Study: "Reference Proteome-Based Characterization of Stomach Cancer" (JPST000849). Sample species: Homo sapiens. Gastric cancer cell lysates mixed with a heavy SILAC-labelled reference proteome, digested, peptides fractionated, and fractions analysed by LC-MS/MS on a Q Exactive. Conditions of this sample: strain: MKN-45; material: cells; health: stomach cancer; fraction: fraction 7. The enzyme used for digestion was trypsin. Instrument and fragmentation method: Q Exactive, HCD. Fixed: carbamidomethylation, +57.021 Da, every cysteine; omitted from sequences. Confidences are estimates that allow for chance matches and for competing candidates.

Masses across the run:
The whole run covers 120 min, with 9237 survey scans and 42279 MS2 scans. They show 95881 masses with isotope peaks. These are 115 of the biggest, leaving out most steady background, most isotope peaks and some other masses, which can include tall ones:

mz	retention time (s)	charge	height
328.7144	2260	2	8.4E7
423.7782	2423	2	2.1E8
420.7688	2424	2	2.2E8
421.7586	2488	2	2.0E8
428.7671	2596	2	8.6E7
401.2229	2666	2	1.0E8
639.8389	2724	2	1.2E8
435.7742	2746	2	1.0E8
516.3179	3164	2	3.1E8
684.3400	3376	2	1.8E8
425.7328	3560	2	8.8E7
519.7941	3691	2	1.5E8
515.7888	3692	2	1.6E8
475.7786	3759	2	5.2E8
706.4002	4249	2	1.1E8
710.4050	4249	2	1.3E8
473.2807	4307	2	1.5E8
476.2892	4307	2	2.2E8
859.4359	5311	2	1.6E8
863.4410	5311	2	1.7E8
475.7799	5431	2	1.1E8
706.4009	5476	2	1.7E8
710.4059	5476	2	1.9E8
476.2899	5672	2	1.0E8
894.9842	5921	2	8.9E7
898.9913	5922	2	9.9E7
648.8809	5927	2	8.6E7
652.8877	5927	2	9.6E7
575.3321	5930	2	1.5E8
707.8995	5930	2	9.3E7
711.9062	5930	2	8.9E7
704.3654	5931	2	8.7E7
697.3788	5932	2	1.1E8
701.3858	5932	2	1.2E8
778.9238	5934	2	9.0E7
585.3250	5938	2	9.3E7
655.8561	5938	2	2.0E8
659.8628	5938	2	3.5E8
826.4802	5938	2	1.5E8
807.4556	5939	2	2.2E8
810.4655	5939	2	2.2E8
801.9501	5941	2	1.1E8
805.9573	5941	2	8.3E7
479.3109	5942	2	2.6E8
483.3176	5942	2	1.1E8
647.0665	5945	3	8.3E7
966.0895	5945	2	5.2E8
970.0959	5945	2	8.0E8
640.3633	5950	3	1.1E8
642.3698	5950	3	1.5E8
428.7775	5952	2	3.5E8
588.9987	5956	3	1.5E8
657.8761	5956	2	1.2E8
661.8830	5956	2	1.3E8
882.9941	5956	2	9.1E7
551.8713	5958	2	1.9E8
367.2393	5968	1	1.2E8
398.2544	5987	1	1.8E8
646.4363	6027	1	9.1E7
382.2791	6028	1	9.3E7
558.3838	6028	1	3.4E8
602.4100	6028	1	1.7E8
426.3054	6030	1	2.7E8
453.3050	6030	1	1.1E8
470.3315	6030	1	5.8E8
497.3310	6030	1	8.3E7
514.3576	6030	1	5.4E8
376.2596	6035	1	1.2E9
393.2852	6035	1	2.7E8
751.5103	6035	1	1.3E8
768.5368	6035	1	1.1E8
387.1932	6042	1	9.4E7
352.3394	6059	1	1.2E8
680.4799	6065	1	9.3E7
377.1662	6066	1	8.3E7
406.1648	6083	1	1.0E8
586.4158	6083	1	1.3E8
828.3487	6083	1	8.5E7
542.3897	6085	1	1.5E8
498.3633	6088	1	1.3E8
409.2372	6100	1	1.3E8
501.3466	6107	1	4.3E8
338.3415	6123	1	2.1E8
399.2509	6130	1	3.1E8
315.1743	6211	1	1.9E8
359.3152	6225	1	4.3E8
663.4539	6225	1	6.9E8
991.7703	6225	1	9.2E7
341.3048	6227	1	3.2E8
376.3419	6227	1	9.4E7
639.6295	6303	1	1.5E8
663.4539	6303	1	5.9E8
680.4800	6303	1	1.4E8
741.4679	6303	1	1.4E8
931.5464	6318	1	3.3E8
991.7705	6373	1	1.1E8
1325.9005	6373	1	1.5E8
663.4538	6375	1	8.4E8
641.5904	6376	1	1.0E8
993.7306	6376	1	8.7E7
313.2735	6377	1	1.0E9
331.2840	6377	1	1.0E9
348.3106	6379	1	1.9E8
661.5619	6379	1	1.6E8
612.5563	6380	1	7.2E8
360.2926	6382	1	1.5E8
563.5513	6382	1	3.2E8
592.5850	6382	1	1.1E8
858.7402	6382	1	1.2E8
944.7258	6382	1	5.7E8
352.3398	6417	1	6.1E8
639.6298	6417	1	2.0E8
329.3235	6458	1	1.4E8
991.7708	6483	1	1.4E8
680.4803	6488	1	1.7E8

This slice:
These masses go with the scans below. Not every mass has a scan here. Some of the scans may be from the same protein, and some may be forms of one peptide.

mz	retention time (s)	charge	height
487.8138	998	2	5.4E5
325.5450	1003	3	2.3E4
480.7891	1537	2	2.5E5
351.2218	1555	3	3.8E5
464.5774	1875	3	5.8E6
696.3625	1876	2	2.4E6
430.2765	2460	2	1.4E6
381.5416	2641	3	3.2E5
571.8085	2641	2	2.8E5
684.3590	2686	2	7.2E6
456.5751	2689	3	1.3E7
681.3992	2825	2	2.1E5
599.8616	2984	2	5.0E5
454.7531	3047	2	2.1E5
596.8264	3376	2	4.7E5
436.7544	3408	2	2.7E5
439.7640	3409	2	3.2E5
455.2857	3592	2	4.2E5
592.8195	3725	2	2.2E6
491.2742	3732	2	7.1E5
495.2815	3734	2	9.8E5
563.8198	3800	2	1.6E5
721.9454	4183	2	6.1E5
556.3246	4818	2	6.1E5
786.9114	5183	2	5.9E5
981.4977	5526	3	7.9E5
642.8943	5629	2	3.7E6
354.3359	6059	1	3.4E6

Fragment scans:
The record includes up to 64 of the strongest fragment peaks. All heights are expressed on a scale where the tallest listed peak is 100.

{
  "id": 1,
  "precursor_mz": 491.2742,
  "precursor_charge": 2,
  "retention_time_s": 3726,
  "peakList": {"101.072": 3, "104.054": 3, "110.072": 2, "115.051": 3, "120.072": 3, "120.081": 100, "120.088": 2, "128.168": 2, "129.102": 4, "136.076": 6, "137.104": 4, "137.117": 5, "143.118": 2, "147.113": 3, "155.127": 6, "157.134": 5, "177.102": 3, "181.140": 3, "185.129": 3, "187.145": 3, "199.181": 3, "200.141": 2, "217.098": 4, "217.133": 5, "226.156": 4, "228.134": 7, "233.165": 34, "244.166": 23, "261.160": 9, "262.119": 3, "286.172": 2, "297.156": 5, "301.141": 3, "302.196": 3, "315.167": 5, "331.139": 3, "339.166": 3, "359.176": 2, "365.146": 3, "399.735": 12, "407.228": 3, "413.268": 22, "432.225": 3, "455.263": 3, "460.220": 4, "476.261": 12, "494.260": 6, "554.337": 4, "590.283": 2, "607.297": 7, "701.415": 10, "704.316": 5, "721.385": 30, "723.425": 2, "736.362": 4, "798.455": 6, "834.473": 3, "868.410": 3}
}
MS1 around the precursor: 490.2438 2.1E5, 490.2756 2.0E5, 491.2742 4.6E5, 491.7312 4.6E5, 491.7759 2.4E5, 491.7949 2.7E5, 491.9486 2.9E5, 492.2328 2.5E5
Identified fragments: 147.113: y1+; 244.166: y2+; 407.228: y3+; 494.260: y4+; 721.385: y6+; 834.473: y7+; 261.160: b2+; 129.102: y1-H2O+; 226.156: y2-H2O+; 233.165: a2+; 200.141: internal IN-CO; 228.134: internal IN; 297.156: internal INS-H2O; 315.167: internal INS; 365.146: internal NSY; 120.081: imm. F; 136.076: imm. Y
Sequence: FIINSYPK
Confidence: very high
From: Small ribosomal subunit protein mS39 (PTCD3, Q96EY7)

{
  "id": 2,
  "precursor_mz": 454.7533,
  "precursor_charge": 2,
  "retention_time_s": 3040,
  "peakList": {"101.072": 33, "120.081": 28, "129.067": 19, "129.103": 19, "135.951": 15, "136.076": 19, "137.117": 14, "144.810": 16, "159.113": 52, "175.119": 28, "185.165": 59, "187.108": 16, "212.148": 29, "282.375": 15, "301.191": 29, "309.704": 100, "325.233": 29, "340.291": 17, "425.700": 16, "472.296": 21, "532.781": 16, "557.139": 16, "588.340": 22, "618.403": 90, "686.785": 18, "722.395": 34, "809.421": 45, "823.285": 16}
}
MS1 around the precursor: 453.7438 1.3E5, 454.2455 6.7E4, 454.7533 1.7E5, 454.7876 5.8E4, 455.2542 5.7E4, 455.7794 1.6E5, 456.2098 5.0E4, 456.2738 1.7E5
Identified fragments: 212.148: y2+; 325.233: y3+; 472.296: y4+; 722.395: y6+; 809.421: y7+; 187.108: b2+; 137.117: y1-H2O+; 159.113: a2+; 120.081: imm. F; 136.076: imm. Y
Sequence: VSSYFLGK[+8.0142]
Confidence: very high
From: Broad substrate specificity ATP-binding cassette transporter ABCG2 (ABCG2, Q9UNQ0)

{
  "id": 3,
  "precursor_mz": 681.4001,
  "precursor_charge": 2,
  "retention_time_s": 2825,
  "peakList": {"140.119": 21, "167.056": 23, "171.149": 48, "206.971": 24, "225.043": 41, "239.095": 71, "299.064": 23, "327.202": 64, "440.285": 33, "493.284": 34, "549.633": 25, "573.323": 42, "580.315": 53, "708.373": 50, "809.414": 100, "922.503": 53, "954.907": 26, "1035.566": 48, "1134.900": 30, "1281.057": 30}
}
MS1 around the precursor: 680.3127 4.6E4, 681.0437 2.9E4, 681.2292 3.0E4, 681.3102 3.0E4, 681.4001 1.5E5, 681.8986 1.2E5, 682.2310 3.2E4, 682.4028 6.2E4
Identified fragments: 493.284: y4+; 580.315: y5+; 708.373: y6+; 809.414: y7+; 922.503: y8+; 327.202: b3+; 440.285: b4+; 573.323: y10-H2O++; 171.149: a2+
Sequence: VVQLITQSPSQR[+6.0201]
Confidence: very high
From: Ankyrin repeat domain-containing protein 27 (ANKRD27, Q96NW4)

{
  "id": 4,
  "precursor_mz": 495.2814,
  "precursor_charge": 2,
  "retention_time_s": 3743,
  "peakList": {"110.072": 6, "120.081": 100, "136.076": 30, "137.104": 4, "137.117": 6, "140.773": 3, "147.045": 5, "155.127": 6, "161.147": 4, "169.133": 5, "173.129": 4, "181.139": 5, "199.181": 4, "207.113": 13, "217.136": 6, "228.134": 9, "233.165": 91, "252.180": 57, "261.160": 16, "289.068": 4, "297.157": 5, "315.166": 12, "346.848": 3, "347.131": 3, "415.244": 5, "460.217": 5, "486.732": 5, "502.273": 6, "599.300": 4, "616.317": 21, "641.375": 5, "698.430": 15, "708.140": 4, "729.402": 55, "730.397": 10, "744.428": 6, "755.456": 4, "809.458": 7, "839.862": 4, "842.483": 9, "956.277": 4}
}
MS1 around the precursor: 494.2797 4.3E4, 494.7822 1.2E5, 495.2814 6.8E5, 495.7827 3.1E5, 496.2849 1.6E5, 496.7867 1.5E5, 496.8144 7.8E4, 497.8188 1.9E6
Compared with scan 1, this peptide measures about 8.01 Da heavier. The peaks in common include that scan's b2+. Shifted by that mass: that scan's y1+ to 155.127, y2+ to 252.180, y3+ to 415.244, y4+ to 502.273, y6+ to 729.402.
Identified fragments: 155.127: y1+; 252.180: y2+; 415.244: y3+; 502.273: y4+; 616.317: y5+; 729.402: y6+; 842.483: y7+; 261.160: b2+; 137.117: y1-H2O+; 599.300: y5-NH3+; 233.165: a2+; 228.134: internal IN; 297.157: internal INS-H2O; 315.166: internal INS; 120.081: imm. F; 136.076: imm. Y
Sequence: FIINSYPK[+8.0142]
Confidence: very high
From: Small ribosomal subunit protein mS39 (PTCD3, Q96EY7)

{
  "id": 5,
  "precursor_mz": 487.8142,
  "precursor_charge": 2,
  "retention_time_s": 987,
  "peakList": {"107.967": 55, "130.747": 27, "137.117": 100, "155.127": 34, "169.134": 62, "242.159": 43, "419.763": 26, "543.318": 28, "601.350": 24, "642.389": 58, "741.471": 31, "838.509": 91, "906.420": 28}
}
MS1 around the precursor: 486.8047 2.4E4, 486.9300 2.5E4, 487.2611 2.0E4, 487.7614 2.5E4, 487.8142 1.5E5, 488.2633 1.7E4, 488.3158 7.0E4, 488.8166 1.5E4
Identified fragments: 155.127: y1+; 242.159: y2+; 543.318: y5+; 642.389: y6+; 741.471: y7+; 838.509: y8+; 419.763: y8++; 137.117: y1-H2O+
Sequence: K[+8.0142]PVVSTISK[+8.0142]
Confidence: very high
From: Cystine/glutamate transporter (SLC7A11, Q9UPY5)

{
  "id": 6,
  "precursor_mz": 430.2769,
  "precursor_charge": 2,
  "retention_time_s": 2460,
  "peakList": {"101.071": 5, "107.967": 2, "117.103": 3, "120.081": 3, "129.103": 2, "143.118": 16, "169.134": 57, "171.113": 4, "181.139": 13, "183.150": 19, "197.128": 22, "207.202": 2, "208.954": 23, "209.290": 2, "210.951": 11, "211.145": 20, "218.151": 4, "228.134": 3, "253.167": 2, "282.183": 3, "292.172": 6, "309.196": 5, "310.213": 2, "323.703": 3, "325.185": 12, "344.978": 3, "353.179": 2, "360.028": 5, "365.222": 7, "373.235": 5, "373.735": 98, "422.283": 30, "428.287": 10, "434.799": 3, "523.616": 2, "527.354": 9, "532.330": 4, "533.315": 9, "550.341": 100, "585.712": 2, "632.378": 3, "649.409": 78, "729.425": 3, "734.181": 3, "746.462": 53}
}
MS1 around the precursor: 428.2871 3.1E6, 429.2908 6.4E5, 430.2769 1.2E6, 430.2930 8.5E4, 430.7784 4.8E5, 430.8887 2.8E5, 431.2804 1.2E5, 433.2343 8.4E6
Identified fragments: 181.139: y1+; 309.196: y2+; 422.283: y3+; 550.341: y4+; 649.409: y5+; 746.462: y6+; 373.735: y6++; 211.145: b2+; 310.213: b3+; 292.172: y2-NH3+; 532.330: y4-H2O+; 533.315: y4-NH3+; 632.378: y5-NH3+; 365.222: y6-NH3++; 183.150: a2+; 169.134: internal PV-CO; 197.128: internal PV; 228.134: internal VQ; 325.185: internal PVQ; 101.071: imm. Q
Sequence: LPVQLQR[+6.0201]
Confidence: low
Not ruled out: IPVQLQR[+6.0201] [low]
I/L variants: identical fragment masses.
From: Stomatin (STOM, P27105) (or a close relative)

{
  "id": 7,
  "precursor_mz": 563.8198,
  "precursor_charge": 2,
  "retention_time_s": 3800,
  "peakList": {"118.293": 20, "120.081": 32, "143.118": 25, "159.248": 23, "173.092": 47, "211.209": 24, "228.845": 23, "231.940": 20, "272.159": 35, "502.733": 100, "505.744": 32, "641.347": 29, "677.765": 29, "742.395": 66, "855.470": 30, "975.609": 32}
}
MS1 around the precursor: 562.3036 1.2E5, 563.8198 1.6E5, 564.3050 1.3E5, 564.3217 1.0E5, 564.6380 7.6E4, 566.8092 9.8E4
Identified fragments: 641.347: y6+; 742.395: y7+; 855.470: y8+; 173.092: b2+; 272.159: b3+; 120.081: imm. F
Sequence: TAVLTAFANGR[+6.0201]
Confidence: high
From: Actin-like protein 6A (ACTL6A, O96019) (or a close relative)

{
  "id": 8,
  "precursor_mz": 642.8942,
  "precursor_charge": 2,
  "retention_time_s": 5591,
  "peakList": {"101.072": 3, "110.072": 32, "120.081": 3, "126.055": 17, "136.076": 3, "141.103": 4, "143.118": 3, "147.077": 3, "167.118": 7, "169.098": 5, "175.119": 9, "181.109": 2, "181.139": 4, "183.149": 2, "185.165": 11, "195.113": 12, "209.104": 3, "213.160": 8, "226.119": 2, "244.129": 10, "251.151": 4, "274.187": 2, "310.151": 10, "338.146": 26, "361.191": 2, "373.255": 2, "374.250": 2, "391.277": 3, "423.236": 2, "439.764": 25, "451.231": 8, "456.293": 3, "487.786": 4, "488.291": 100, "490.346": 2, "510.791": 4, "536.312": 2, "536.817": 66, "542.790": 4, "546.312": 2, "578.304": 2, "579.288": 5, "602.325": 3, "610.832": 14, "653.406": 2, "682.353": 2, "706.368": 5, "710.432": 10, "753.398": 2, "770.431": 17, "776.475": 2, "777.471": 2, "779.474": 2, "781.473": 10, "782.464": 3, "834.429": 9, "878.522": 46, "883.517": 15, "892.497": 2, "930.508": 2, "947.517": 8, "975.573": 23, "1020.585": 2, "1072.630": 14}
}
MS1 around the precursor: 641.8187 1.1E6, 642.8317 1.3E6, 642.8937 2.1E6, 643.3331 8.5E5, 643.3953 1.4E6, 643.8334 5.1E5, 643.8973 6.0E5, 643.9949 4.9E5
Identified fragments: 181.139: y1+; 391.277: y3+; 490.346: y4+; 653.406: y5+; 710.432: y6+; 781.473: y7+; 878.522: y8+; 439.764: y8++; 975.573: y9+; 488.291: y9++; 1072.630: y10+; 536.817: y10++; 213.160: b2+; 374.250: y3-NH3+; 185.165: a2+; 141.103: internal PA-CO; 167.118: internal PP-CO; 169.098: internal PA; 195.113: internal PP; 226.119: internal PAG; 136.076: imm. Y
Sequence: VLPPPAGYVPIR[+6.0201]
Confidence: very high
From: Splicing factor 3B subunit 1 (SF3B1, O75533)

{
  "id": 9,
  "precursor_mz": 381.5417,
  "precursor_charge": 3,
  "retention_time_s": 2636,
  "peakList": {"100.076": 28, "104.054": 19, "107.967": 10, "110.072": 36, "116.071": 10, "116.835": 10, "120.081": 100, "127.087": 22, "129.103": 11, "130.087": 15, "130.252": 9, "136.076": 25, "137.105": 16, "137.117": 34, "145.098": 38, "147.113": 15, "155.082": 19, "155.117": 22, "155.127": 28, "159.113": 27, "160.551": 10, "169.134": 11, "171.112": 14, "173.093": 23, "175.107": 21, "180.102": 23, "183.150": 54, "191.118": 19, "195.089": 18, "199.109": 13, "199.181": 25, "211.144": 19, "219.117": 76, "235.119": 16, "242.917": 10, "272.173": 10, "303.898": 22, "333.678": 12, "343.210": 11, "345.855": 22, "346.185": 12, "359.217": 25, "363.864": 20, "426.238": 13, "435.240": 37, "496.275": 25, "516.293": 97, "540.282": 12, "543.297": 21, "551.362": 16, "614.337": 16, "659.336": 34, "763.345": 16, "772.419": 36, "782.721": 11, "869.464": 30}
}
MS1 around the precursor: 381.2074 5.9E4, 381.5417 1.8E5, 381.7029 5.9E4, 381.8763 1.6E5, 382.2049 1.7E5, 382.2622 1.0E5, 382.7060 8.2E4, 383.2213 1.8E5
Identified fragments: 155.127: y1+; 359.217: y3+; 496.275: y4+; 659.336: y5+; 772.419: y6+; 869.464: y7+; 435.240: y7++; 173.093: b2+; 137.117: y1-H2O+; 155.082: b2-H2O+; 145.098: a2+; 110.072: imm. H; 120.081: imm. F; 136.076: imm. Y
Sequence: ATTPLYHGFK[+8.0142]
Confidence: very high
From: E3 ubiquitin-protein ligase UBR4 (UBR4, Q5T4S7)

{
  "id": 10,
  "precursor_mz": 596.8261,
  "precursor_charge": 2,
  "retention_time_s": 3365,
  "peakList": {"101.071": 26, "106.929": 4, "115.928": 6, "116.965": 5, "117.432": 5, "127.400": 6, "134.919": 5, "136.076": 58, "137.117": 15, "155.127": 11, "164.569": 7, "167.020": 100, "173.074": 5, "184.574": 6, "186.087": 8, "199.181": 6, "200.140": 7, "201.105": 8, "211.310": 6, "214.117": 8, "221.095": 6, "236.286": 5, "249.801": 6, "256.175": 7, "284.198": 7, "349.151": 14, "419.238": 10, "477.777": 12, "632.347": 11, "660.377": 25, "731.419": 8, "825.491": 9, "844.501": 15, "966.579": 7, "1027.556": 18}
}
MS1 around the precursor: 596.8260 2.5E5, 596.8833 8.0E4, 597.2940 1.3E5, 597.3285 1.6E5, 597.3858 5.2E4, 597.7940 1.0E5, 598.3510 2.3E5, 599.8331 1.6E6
Identified fragments: 155.127: y1+; 256.175: y2+; 419.238: y3+; 632.347: y5+; 731.419: y6+; 844.501: y7+; 221.095: b2+; 349.151: b3+; 137.117: y1-H2O+; 477.777: y8-H2O++; 101.071: imm. Q; 136.076: imm. Y
Sequence: YGQLVNVYTK[+8.0142]
Confidence: very high
From: Huntingtin-interacting protein 1-related protein (HIP1R, O75146)

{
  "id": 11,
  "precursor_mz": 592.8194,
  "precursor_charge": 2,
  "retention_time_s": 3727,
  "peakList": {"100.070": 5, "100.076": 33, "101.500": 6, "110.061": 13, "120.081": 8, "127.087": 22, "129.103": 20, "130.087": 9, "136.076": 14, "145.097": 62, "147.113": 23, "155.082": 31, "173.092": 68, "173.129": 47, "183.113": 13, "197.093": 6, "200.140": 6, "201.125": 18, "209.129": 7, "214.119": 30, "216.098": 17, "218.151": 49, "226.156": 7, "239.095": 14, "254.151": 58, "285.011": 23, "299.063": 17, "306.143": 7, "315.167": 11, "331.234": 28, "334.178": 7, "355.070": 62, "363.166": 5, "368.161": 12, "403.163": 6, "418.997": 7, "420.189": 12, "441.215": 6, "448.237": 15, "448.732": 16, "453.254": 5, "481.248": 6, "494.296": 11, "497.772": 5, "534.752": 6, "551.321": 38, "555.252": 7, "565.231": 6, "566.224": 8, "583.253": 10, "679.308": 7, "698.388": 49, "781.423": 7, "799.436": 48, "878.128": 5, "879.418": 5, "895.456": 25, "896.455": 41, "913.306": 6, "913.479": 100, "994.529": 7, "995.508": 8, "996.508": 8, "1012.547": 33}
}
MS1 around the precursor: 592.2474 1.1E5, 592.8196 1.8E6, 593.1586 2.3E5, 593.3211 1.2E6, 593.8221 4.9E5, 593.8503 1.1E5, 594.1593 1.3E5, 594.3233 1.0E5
Identified fragments: 147.113: y1+; 218.151: y2+; 331.234: y3+; 494.296: y4+; 551.321: y5+; 698.388: y6+; 799.436: y7+; 913.479: y8+; 1012.547: y9+; 173.092: b2+; 129.103: y1-H2O+; 130.087: y1-NH3+; 200.140: y2-H2O+; 201.125: y2-NH3+; 781.423: y7-H2O+; 896.455: y8-NH3+; 448.237: y8-H2O++; 448.732: y8-NH3++; 994.529: y9-H2O+; 497.772: y9-H2O++; 155.082: b2-H2O+; 254.151: b3-H2O+; 145.097: a2+; 214.119: internal VN; 216.098: internal NT; 306.143: internal TFG; 315.167: internal TVN; 334.178: internal GYI; 363.166: internal NTF; 368.161: internal FGY; 420.189: internal NTFG; 481.248: internal FGYI; 120.081: imm. F; 136.076: imm. Y
Sequence: ATVNTFGYIAK
Confidence: very high
From: Splicing factor 3B subunit 1 (SF3B1, O75533)

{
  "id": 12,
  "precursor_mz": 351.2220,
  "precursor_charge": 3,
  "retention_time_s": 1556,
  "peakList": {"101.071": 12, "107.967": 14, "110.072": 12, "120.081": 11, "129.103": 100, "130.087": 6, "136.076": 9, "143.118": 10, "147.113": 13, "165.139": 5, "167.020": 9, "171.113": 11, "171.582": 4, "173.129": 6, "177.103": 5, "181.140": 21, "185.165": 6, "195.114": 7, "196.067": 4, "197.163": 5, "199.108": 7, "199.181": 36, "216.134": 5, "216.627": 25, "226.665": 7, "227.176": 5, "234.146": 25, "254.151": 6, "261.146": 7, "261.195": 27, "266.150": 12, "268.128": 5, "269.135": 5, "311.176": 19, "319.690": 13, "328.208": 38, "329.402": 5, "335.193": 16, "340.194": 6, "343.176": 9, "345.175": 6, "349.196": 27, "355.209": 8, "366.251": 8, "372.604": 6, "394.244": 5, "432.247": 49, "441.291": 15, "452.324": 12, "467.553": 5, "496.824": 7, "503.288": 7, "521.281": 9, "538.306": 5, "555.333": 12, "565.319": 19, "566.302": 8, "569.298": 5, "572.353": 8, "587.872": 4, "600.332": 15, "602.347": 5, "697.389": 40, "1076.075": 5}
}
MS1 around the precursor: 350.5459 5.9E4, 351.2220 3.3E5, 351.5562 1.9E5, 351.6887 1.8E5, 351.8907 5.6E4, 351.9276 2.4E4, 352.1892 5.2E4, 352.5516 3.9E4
Identified fragments: 147.113: y1+; 234.146: y2+; 335.193: y3+; 432.247: y4+; 216.627: y4++; 503.288: y5+; 600.332: y6+; 697.389: y7+; 349.196: y7++; 227.176: b2+; 452.324: b4+; 226.665: b4++; 129.103: y1-H2O+; 130.087: y1-NH3+; 216.134: y2-H2O+; 340.194: y7-H2O++; 199.181: a2+; 266.150: internal PPA; 394.244: internal KPPA
Sequence: LIKPPAPTSK
Confidence: very high
From: E3 ubiquitin-protein ligase UBR4 (UBR4, Q5T4S7)

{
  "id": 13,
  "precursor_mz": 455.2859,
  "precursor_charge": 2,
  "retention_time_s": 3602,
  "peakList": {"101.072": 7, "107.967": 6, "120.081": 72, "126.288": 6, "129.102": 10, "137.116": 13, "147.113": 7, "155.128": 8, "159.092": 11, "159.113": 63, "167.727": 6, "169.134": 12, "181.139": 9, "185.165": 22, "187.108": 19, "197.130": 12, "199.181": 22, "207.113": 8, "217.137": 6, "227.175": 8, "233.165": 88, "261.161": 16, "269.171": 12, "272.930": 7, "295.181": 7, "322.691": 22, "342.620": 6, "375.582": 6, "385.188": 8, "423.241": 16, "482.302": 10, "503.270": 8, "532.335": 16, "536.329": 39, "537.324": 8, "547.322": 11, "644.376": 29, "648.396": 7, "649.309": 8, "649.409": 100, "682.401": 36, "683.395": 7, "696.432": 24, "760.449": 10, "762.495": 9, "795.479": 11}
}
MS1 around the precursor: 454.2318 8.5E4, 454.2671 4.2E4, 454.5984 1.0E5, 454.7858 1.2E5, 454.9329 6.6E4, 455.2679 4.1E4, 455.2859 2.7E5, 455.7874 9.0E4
Identified fragments: 181.139: y1+; 295.181: y2+; 423.241: y3+; 536.329: y4+; 649.409: y5+; 762.495: y6+; 261.161: b2+; 233.165: a2+; 199.181: internal IL-CO; 227.175: internal IL; 101.072: imm. Q; 120.081: imm. F
Sequence: FILIQNR[+6.0201]
Confidence: very high
From: AP-2 complex subunit sigma (AP2S1, P53680)

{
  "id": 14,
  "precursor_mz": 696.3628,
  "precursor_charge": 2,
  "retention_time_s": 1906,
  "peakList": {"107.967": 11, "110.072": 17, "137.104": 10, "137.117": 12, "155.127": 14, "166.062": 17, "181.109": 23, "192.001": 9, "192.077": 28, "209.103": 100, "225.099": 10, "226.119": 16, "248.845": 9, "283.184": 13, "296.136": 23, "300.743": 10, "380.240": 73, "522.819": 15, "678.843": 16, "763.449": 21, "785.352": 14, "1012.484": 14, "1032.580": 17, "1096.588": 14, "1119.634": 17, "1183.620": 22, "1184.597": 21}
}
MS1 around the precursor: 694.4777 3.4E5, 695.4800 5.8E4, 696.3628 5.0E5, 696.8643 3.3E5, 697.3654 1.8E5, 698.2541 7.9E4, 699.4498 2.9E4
Identified fragments: 155.127: y1+; 283.184: y2+; 380.240: y3+; 763.449: y7+; 1096.588: y10+; 1183.620: y11+; 209.103: b2+; 296.136: b3+; 785.352: b8+; 1012.484: b10+; 137.117: y1-H2O+; 181.109: a2+; 225.099: internal HS; 226.119: internal PQ; 110.072: imm. H
Sequence: AHSSM[+15.9949]VGVNLPQK[+8.0142]
Confidence: very high
From: Phosphoglycerate kinase 1 (PGK1, P00558)

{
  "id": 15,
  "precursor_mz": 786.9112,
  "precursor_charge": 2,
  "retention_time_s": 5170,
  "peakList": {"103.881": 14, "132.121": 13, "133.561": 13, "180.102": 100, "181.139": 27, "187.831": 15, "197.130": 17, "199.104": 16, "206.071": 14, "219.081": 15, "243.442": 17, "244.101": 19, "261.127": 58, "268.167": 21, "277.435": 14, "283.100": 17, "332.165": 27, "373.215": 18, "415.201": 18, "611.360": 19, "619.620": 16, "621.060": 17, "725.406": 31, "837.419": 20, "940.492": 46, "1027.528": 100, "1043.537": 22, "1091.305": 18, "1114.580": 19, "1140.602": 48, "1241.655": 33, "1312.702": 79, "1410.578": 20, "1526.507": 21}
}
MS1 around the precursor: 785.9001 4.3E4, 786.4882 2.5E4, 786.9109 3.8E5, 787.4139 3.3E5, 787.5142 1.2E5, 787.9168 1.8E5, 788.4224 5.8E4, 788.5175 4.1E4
Identified fragments: 181.139: y1+; 611.360: y5+; 725.406: y6+; 940.492: y8+; 1027.528: y9+; 1140.602: y10+; 1241.655: y11+; 1312.702: y12+; 261.127: b2+; 332.165: b3+; 197.130: b2-CH4SO+; 268.167: b3-CH4SO+; 415.201: b4-H2O+; 219.081: internal M[+15.9949]A
Sequence: LM[+15.9949]ATLSNTNPSFVR[+6.0201]
Confidence: very high
From: Myosin-14 (MYH14, Q7Z406)

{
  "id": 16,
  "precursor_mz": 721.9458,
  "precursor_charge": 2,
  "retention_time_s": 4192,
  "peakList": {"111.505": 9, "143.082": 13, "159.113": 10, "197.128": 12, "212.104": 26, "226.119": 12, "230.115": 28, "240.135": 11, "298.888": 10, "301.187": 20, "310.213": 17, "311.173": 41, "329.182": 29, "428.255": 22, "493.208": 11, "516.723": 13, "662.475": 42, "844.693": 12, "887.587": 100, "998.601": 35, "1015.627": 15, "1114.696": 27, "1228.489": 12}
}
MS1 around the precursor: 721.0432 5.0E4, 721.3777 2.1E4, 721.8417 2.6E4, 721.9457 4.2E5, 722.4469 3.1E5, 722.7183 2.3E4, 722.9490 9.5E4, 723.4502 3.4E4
Identified fragments: 662.475: y6+; 887.587: y8+; 1015.627: y9+; 1114.696: y10+; 143.082: b2+; 230.115: b3+; 329.182: b4+; 428.255: b5+; 998.601: y9-NH3+; 212.104: b3-H2O+; 311.173: b4-H2O+; 301.187: a4+; 226.119: internal QP; 310.213: internal PLV
Sequence: AASVVQPQPLVVVK[+8.0142]
Confidence: high
From: Bromodomain-containing protein 4 (BRD4, O60885)

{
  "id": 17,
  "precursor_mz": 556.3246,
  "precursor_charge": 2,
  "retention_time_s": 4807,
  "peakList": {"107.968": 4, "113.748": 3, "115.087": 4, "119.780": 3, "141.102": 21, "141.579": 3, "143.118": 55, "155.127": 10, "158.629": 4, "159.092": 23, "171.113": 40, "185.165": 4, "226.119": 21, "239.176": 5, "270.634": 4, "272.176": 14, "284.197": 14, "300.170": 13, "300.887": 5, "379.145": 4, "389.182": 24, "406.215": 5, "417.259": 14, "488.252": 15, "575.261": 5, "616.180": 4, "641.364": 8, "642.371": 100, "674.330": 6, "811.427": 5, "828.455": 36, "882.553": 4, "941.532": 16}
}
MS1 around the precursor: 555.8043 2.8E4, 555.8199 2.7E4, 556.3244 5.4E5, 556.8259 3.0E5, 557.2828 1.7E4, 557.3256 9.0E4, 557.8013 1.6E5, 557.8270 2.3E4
Identified fragments: 155.127: y1+; 417.259: y3+; 642.371: y5+; 828.455: y6+; 941.532: y7+; 171.113: b2+; 284.197: b3+; 811.427: y6-NH3+; 406.215: y6-NH3++; 143.118: a2+; 226.119: internal PQ; 272.176: internal IW-CO; 300.170: internal IW; 389.182: internal PQY; 488.252: internal PQYV; 575.261: internal WPQY; 159.092: imm. W
Sequence: AVIWPQYVK[+8.0142]
Confidence: very high
From: Growth hormone-inducible transmembrane protein (GHITM, Q9H3K2)

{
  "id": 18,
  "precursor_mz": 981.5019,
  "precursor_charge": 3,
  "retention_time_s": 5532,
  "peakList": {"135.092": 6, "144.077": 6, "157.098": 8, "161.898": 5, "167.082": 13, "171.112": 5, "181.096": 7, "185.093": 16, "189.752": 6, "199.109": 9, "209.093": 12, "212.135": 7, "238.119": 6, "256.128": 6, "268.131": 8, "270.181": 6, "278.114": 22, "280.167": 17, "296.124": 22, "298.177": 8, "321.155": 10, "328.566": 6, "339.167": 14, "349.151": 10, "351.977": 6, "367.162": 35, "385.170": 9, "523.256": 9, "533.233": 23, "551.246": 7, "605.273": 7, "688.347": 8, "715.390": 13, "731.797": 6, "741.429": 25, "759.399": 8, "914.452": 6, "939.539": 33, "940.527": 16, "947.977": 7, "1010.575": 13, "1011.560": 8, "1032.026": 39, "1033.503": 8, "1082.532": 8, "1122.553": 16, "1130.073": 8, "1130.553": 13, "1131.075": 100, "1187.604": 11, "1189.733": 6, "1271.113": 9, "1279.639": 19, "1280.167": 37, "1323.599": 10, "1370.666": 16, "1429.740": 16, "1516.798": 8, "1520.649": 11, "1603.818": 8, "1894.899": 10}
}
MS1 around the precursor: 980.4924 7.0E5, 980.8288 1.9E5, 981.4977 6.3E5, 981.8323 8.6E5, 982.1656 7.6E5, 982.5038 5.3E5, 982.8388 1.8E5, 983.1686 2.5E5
Identified fragments: 741.429: y7+; 939.539: y9+; 1010.575: y10+; 1429.740: y15+; 715.390: y15++; 1516.798: y16+; 1603.818: y17+; 947.977: y19++; 1032.026: y21++; 1082.532: y22++; 1131.075: y23++; 1187.604: y24++; 1279.639: y26++; 385.170: b4+; 1122.553: y23-NH3++; 209.093: b2-H2O+; 296.124: b3-H2O+; 367.162: b4-H2O+; 551.246: b6-H2O+; 199.109: a2+; 157.098: internal PS-CO; 167.082: internal PS-H2O; 185.093: internal PS; 238.119: internal PSA-H2O; 256.128: internal PSA; 280.167: internal PSI-H2O; 298.177: internal PSI
Sequence: EPSAPSIPTPAYQSSPAGGHAPTPPTPAPR[+6.0201]
Confidence: high
From: Programmed cell death 6-interacting protein (PDCD6IP, Q8WUM4)

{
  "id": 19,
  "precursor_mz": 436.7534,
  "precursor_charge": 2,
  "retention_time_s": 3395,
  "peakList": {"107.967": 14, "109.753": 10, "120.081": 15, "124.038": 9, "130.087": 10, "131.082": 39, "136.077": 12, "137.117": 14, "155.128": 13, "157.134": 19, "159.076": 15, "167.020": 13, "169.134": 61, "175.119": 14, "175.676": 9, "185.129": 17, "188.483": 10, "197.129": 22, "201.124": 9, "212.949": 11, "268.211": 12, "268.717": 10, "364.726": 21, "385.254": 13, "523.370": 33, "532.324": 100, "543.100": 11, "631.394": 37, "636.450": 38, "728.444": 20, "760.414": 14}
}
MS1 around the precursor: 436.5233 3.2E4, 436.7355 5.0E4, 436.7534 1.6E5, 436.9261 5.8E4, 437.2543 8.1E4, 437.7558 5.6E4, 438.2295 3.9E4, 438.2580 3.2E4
Identified fragments: 175.119: y1+; 385.254: y3+; 532.324: y4+; 631.394: y5+; 728.444: y6+; 364.726: y6++; 120.081: imm. F
Sequence: GSPVFLPR
Confidence: very high
From: Cyclin-dependent kinase 12 (CDK12, Q9NYV4)

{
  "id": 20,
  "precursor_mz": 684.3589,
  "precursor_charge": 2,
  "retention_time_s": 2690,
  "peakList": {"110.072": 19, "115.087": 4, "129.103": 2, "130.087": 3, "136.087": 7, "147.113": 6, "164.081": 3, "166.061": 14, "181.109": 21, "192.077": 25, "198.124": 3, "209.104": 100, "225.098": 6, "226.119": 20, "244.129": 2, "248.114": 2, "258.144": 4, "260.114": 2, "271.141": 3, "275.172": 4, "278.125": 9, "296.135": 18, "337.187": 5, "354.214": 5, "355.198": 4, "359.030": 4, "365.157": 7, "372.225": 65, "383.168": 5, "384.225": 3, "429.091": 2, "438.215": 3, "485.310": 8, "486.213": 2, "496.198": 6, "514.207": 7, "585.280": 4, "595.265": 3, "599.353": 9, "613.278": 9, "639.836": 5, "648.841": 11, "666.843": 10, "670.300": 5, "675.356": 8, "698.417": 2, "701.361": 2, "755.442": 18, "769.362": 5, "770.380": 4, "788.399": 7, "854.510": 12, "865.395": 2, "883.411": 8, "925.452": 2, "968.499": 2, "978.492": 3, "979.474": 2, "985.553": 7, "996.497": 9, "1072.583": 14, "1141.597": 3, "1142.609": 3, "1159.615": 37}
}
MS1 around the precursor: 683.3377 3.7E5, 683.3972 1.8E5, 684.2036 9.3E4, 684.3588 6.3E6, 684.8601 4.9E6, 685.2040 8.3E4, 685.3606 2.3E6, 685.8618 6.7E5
Compared with scan 14, the neutral mass is about 24.01 Da lighter. Shared peaks include scan 14's b2+ and b3+. Shifted by that mass: that scan's y10+ to 1072.583, y11+ to 1159.615.
Identified fragments: 147.113: y1+; 275.172: y2+; 372.225: y3+; 485.310: y4+; 599.353: y5+; 698.417: y6+; 755.442: y7+; 854.510: y8+; 985.553: y9+; 1072.583: y10+; 1159.615: y11+; 648.841: y12++; 209.104: b2+; 296.135: b3+; 383.168: b4+; 514.207: b5+; 613.278: b6+; 670.300: b7+; 769.362: b8+; 883.411: b9+; 996.497: b10+; 129.103: y1-H2O+; 130.087: y1-NH3+; 258.144: y2-NH3+; 354.214: y3-H2O+; 355.198: y3-NH3+; 1141.597: y11-H2O+; 639.836: y12-H2O++; 278.125: b3-H2O+; 365.157: b4-H2O+; 496.198: b5-H2O+; 595.265: b6-H2O+; 865.395: b9-H2O+; 978.492: b10-H2O+; 979.474: b10-NH3+; 181.109: a2+; 486.213: a5+; 585.280: a6+; 968.499: a10+; 675.356: precursor-H2O++; 198.124: internal PQ-CO; 225.098: internal HS; 226.119: internal PQ; 271.141: internal GVN; 384.225: internal GVNL; 110.072: imm. H; 1142.609: y11-H2O+ iso1
Sequence: AHSSMVGVNLPQK
Confidence: very high
From: Phosphoglycerate kinase 1 (PGK1, P00558)

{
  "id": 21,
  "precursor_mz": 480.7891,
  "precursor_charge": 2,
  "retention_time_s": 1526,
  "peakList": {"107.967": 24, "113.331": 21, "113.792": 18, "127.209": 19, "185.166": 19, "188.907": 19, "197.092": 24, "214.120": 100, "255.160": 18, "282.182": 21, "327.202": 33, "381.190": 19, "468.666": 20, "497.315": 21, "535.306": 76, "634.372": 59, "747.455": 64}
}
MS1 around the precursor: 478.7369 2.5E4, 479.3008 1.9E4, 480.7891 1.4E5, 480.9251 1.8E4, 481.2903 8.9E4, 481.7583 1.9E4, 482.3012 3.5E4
Identified fragments: 535.306: y5+; 634.372: y6+; 747.455: y7+; 214.120: b2+; 327.202: b3+; 197.092: b2-NH3+; 381.190: internal VSGH
Sequence: VNLVSGHVK[+8.0142]
Confidence: moderate
From: DDB1- and CUL4-associated factor 7 (DCAF7, P61962), if the peptide is right

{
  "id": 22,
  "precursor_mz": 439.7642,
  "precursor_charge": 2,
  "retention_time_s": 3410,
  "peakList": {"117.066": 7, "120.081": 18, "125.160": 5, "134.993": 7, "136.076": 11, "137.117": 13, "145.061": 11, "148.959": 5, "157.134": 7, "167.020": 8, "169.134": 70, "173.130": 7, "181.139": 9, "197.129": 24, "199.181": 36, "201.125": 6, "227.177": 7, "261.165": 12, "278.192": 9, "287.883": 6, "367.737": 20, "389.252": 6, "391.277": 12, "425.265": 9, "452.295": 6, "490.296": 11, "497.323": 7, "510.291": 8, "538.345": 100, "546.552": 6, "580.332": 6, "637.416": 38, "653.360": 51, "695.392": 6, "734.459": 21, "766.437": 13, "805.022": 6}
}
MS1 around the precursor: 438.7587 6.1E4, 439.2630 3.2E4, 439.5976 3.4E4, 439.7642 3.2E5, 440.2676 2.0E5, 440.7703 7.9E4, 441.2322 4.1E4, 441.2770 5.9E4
Compared with scan 19, this peptide measures about 6.02 Da heavier. Shifted by that mass, divided by the ion's charge: that scan's y1+ to 181.139, y3+ to 391.277, y4+ to 538.345, y5+ to 637.416, y6++ to 367.737.
Identified fragments: 181.139: y1+; 278.192: y2+; 391.277: y3+; 538.345: y4+; 637.416: y5+; 367.737: y6++; 145.061: b2+; 261.165: y2-NH3+; 117.066: a2+; 169.134: internal PV-CO; 197.129: internal PV; 120.081: imm. F
Sequence: GSPVFLPR[+6.0201]
Confidence: very high
From: Cyclin-dependent kinase 12 (CDK12, Q9NYV4)

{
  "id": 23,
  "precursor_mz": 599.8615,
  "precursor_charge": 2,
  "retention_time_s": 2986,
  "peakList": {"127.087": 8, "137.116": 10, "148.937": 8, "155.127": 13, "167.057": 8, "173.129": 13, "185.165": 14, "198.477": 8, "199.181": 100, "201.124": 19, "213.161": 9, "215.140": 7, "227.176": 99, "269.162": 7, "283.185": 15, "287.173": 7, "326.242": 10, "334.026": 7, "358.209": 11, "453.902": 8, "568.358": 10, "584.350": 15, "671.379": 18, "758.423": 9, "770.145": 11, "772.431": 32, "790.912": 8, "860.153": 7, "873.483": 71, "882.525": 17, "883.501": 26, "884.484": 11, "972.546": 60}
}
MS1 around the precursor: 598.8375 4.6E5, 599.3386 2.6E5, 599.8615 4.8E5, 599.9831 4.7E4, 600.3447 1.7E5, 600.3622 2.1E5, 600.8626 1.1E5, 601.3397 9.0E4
Identified fragments: 155.127: y1+; 283.185: y2+; 584.350: y5+; 671.379: y6+; 772.431: y7+; 873.483: y8+; 972.546: y9+; 227.176: b2+; 326.242: b3+; 137.116: y1-H2O+; 199.181: a2+; 173.129: internal VT-CO; 185.165: internal LV-CO; 201.124: internal VT; 213.161: internal LV
Sequence: LLVTTSTSLQK[+8.0142]
Confidence: very high
From: Huntingtin-interacting protein 1-related protein (HIP1R, O75146)

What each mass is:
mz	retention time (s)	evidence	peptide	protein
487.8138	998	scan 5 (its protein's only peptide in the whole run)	K[+8.0142]PVVSTISK[+8.0142]	SLC7A11 (rests on one peptide)
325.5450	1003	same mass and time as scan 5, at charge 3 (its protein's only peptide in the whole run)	K[+8.0142]PVVSTISK[+8.0142]	SLC7A11 (rests on one peptide)
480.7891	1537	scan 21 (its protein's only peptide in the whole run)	VNLVSGHVK[+8.0142] (uncertain)	DCAF7, if the peptide is right (rests on one peptide)
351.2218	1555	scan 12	LIKPPAPTSK	UBR4
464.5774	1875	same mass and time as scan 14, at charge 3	AHSSM[+15.9949]VGVNLPQK[+8.0142]	PGK1
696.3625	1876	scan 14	AHSSM[+15.9949]VGVNLPQK[+8.0142]	PGK1
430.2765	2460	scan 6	LPVQLQR[+6.0201] (I or L uncertain)	STOM (or a close relative)
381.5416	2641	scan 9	ATTPLYHGFK[+8.0142]	UBR4
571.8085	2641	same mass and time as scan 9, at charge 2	ATTPLYHGFK[+8.0142]	UBR4
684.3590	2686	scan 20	AHSSMVGVNLPQK	PGK1
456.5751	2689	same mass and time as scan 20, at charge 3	AHSSMVGVNLPQK	PGK1
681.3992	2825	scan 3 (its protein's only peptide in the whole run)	VVQLITQSPSQR[+6.0201]	ANKRD27 (rests on one peptide)
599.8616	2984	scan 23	LLVTTSTSLQK[+8.0142]	HIP1R
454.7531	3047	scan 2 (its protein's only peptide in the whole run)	VSSYFLGK[+8.0142]	ABCG2 (rests on one peptide)
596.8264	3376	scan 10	YGQLVNVYTK[+8.0142]	HIP1R
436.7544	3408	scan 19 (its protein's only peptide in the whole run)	GSPVFLPR	CDK12 (rests on one peptide)
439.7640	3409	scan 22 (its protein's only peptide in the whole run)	GSPVFLPR[+6.0201]	CDK12 (rests on one peptide)
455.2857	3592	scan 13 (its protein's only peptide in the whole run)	FILIQNR[+6.0201]	AP2S1 (rests on one peptide)
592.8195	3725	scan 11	ATVNTFGYIAK	SF3B1
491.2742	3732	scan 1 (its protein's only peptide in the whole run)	FIINSYPK	PTCD3 (rests on one peptide)
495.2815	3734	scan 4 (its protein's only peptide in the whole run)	FIINSYPK[+8.0142]	PTCD3 (rests on one peptide)
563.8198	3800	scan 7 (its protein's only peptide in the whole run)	TAVLTAFANGR[+6.0201]	ACTL6A (or a close relative) (rests on one peptide)
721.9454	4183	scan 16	AASVVQPQPLVVVK[+8.0142]	BRD4
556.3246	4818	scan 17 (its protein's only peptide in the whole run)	AVIWPQYVK[+8.0142]	GHITM (rests on one peptide)
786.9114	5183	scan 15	LM[+15.9949]ATLSNTNPSFVR[+6.0201]	MYH14
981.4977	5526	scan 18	EPSAPSIPTPAYQSSPAGGHAPTPPTPAPR[+6.0201]	PDCD6IP
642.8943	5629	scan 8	VLPPPAGYVPIR[+6.0201]	SF3B1
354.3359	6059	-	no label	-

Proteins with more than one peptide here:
- Scans 8 and 11: 2 peptides of Splicing factor 3B subunit 1 (SF3B1, O75533). These scans cover residues 414-425 and 1076-1086 of its 1304 residues.
- Scans 9 and 12: 2 peptides of E3 ubiquitin-protein ligase UBR4 (UBR4, Q5T4S7). These scans cover residues 903-912 and 4023-4032 of its 5183 residues.
- Scans 10 and 23: 2 peptides of Huntingtin-interacting protein 1-related protein (HIP1R, O75146). These scans cover residues 126-135 and 836-846 of its 1068 residues.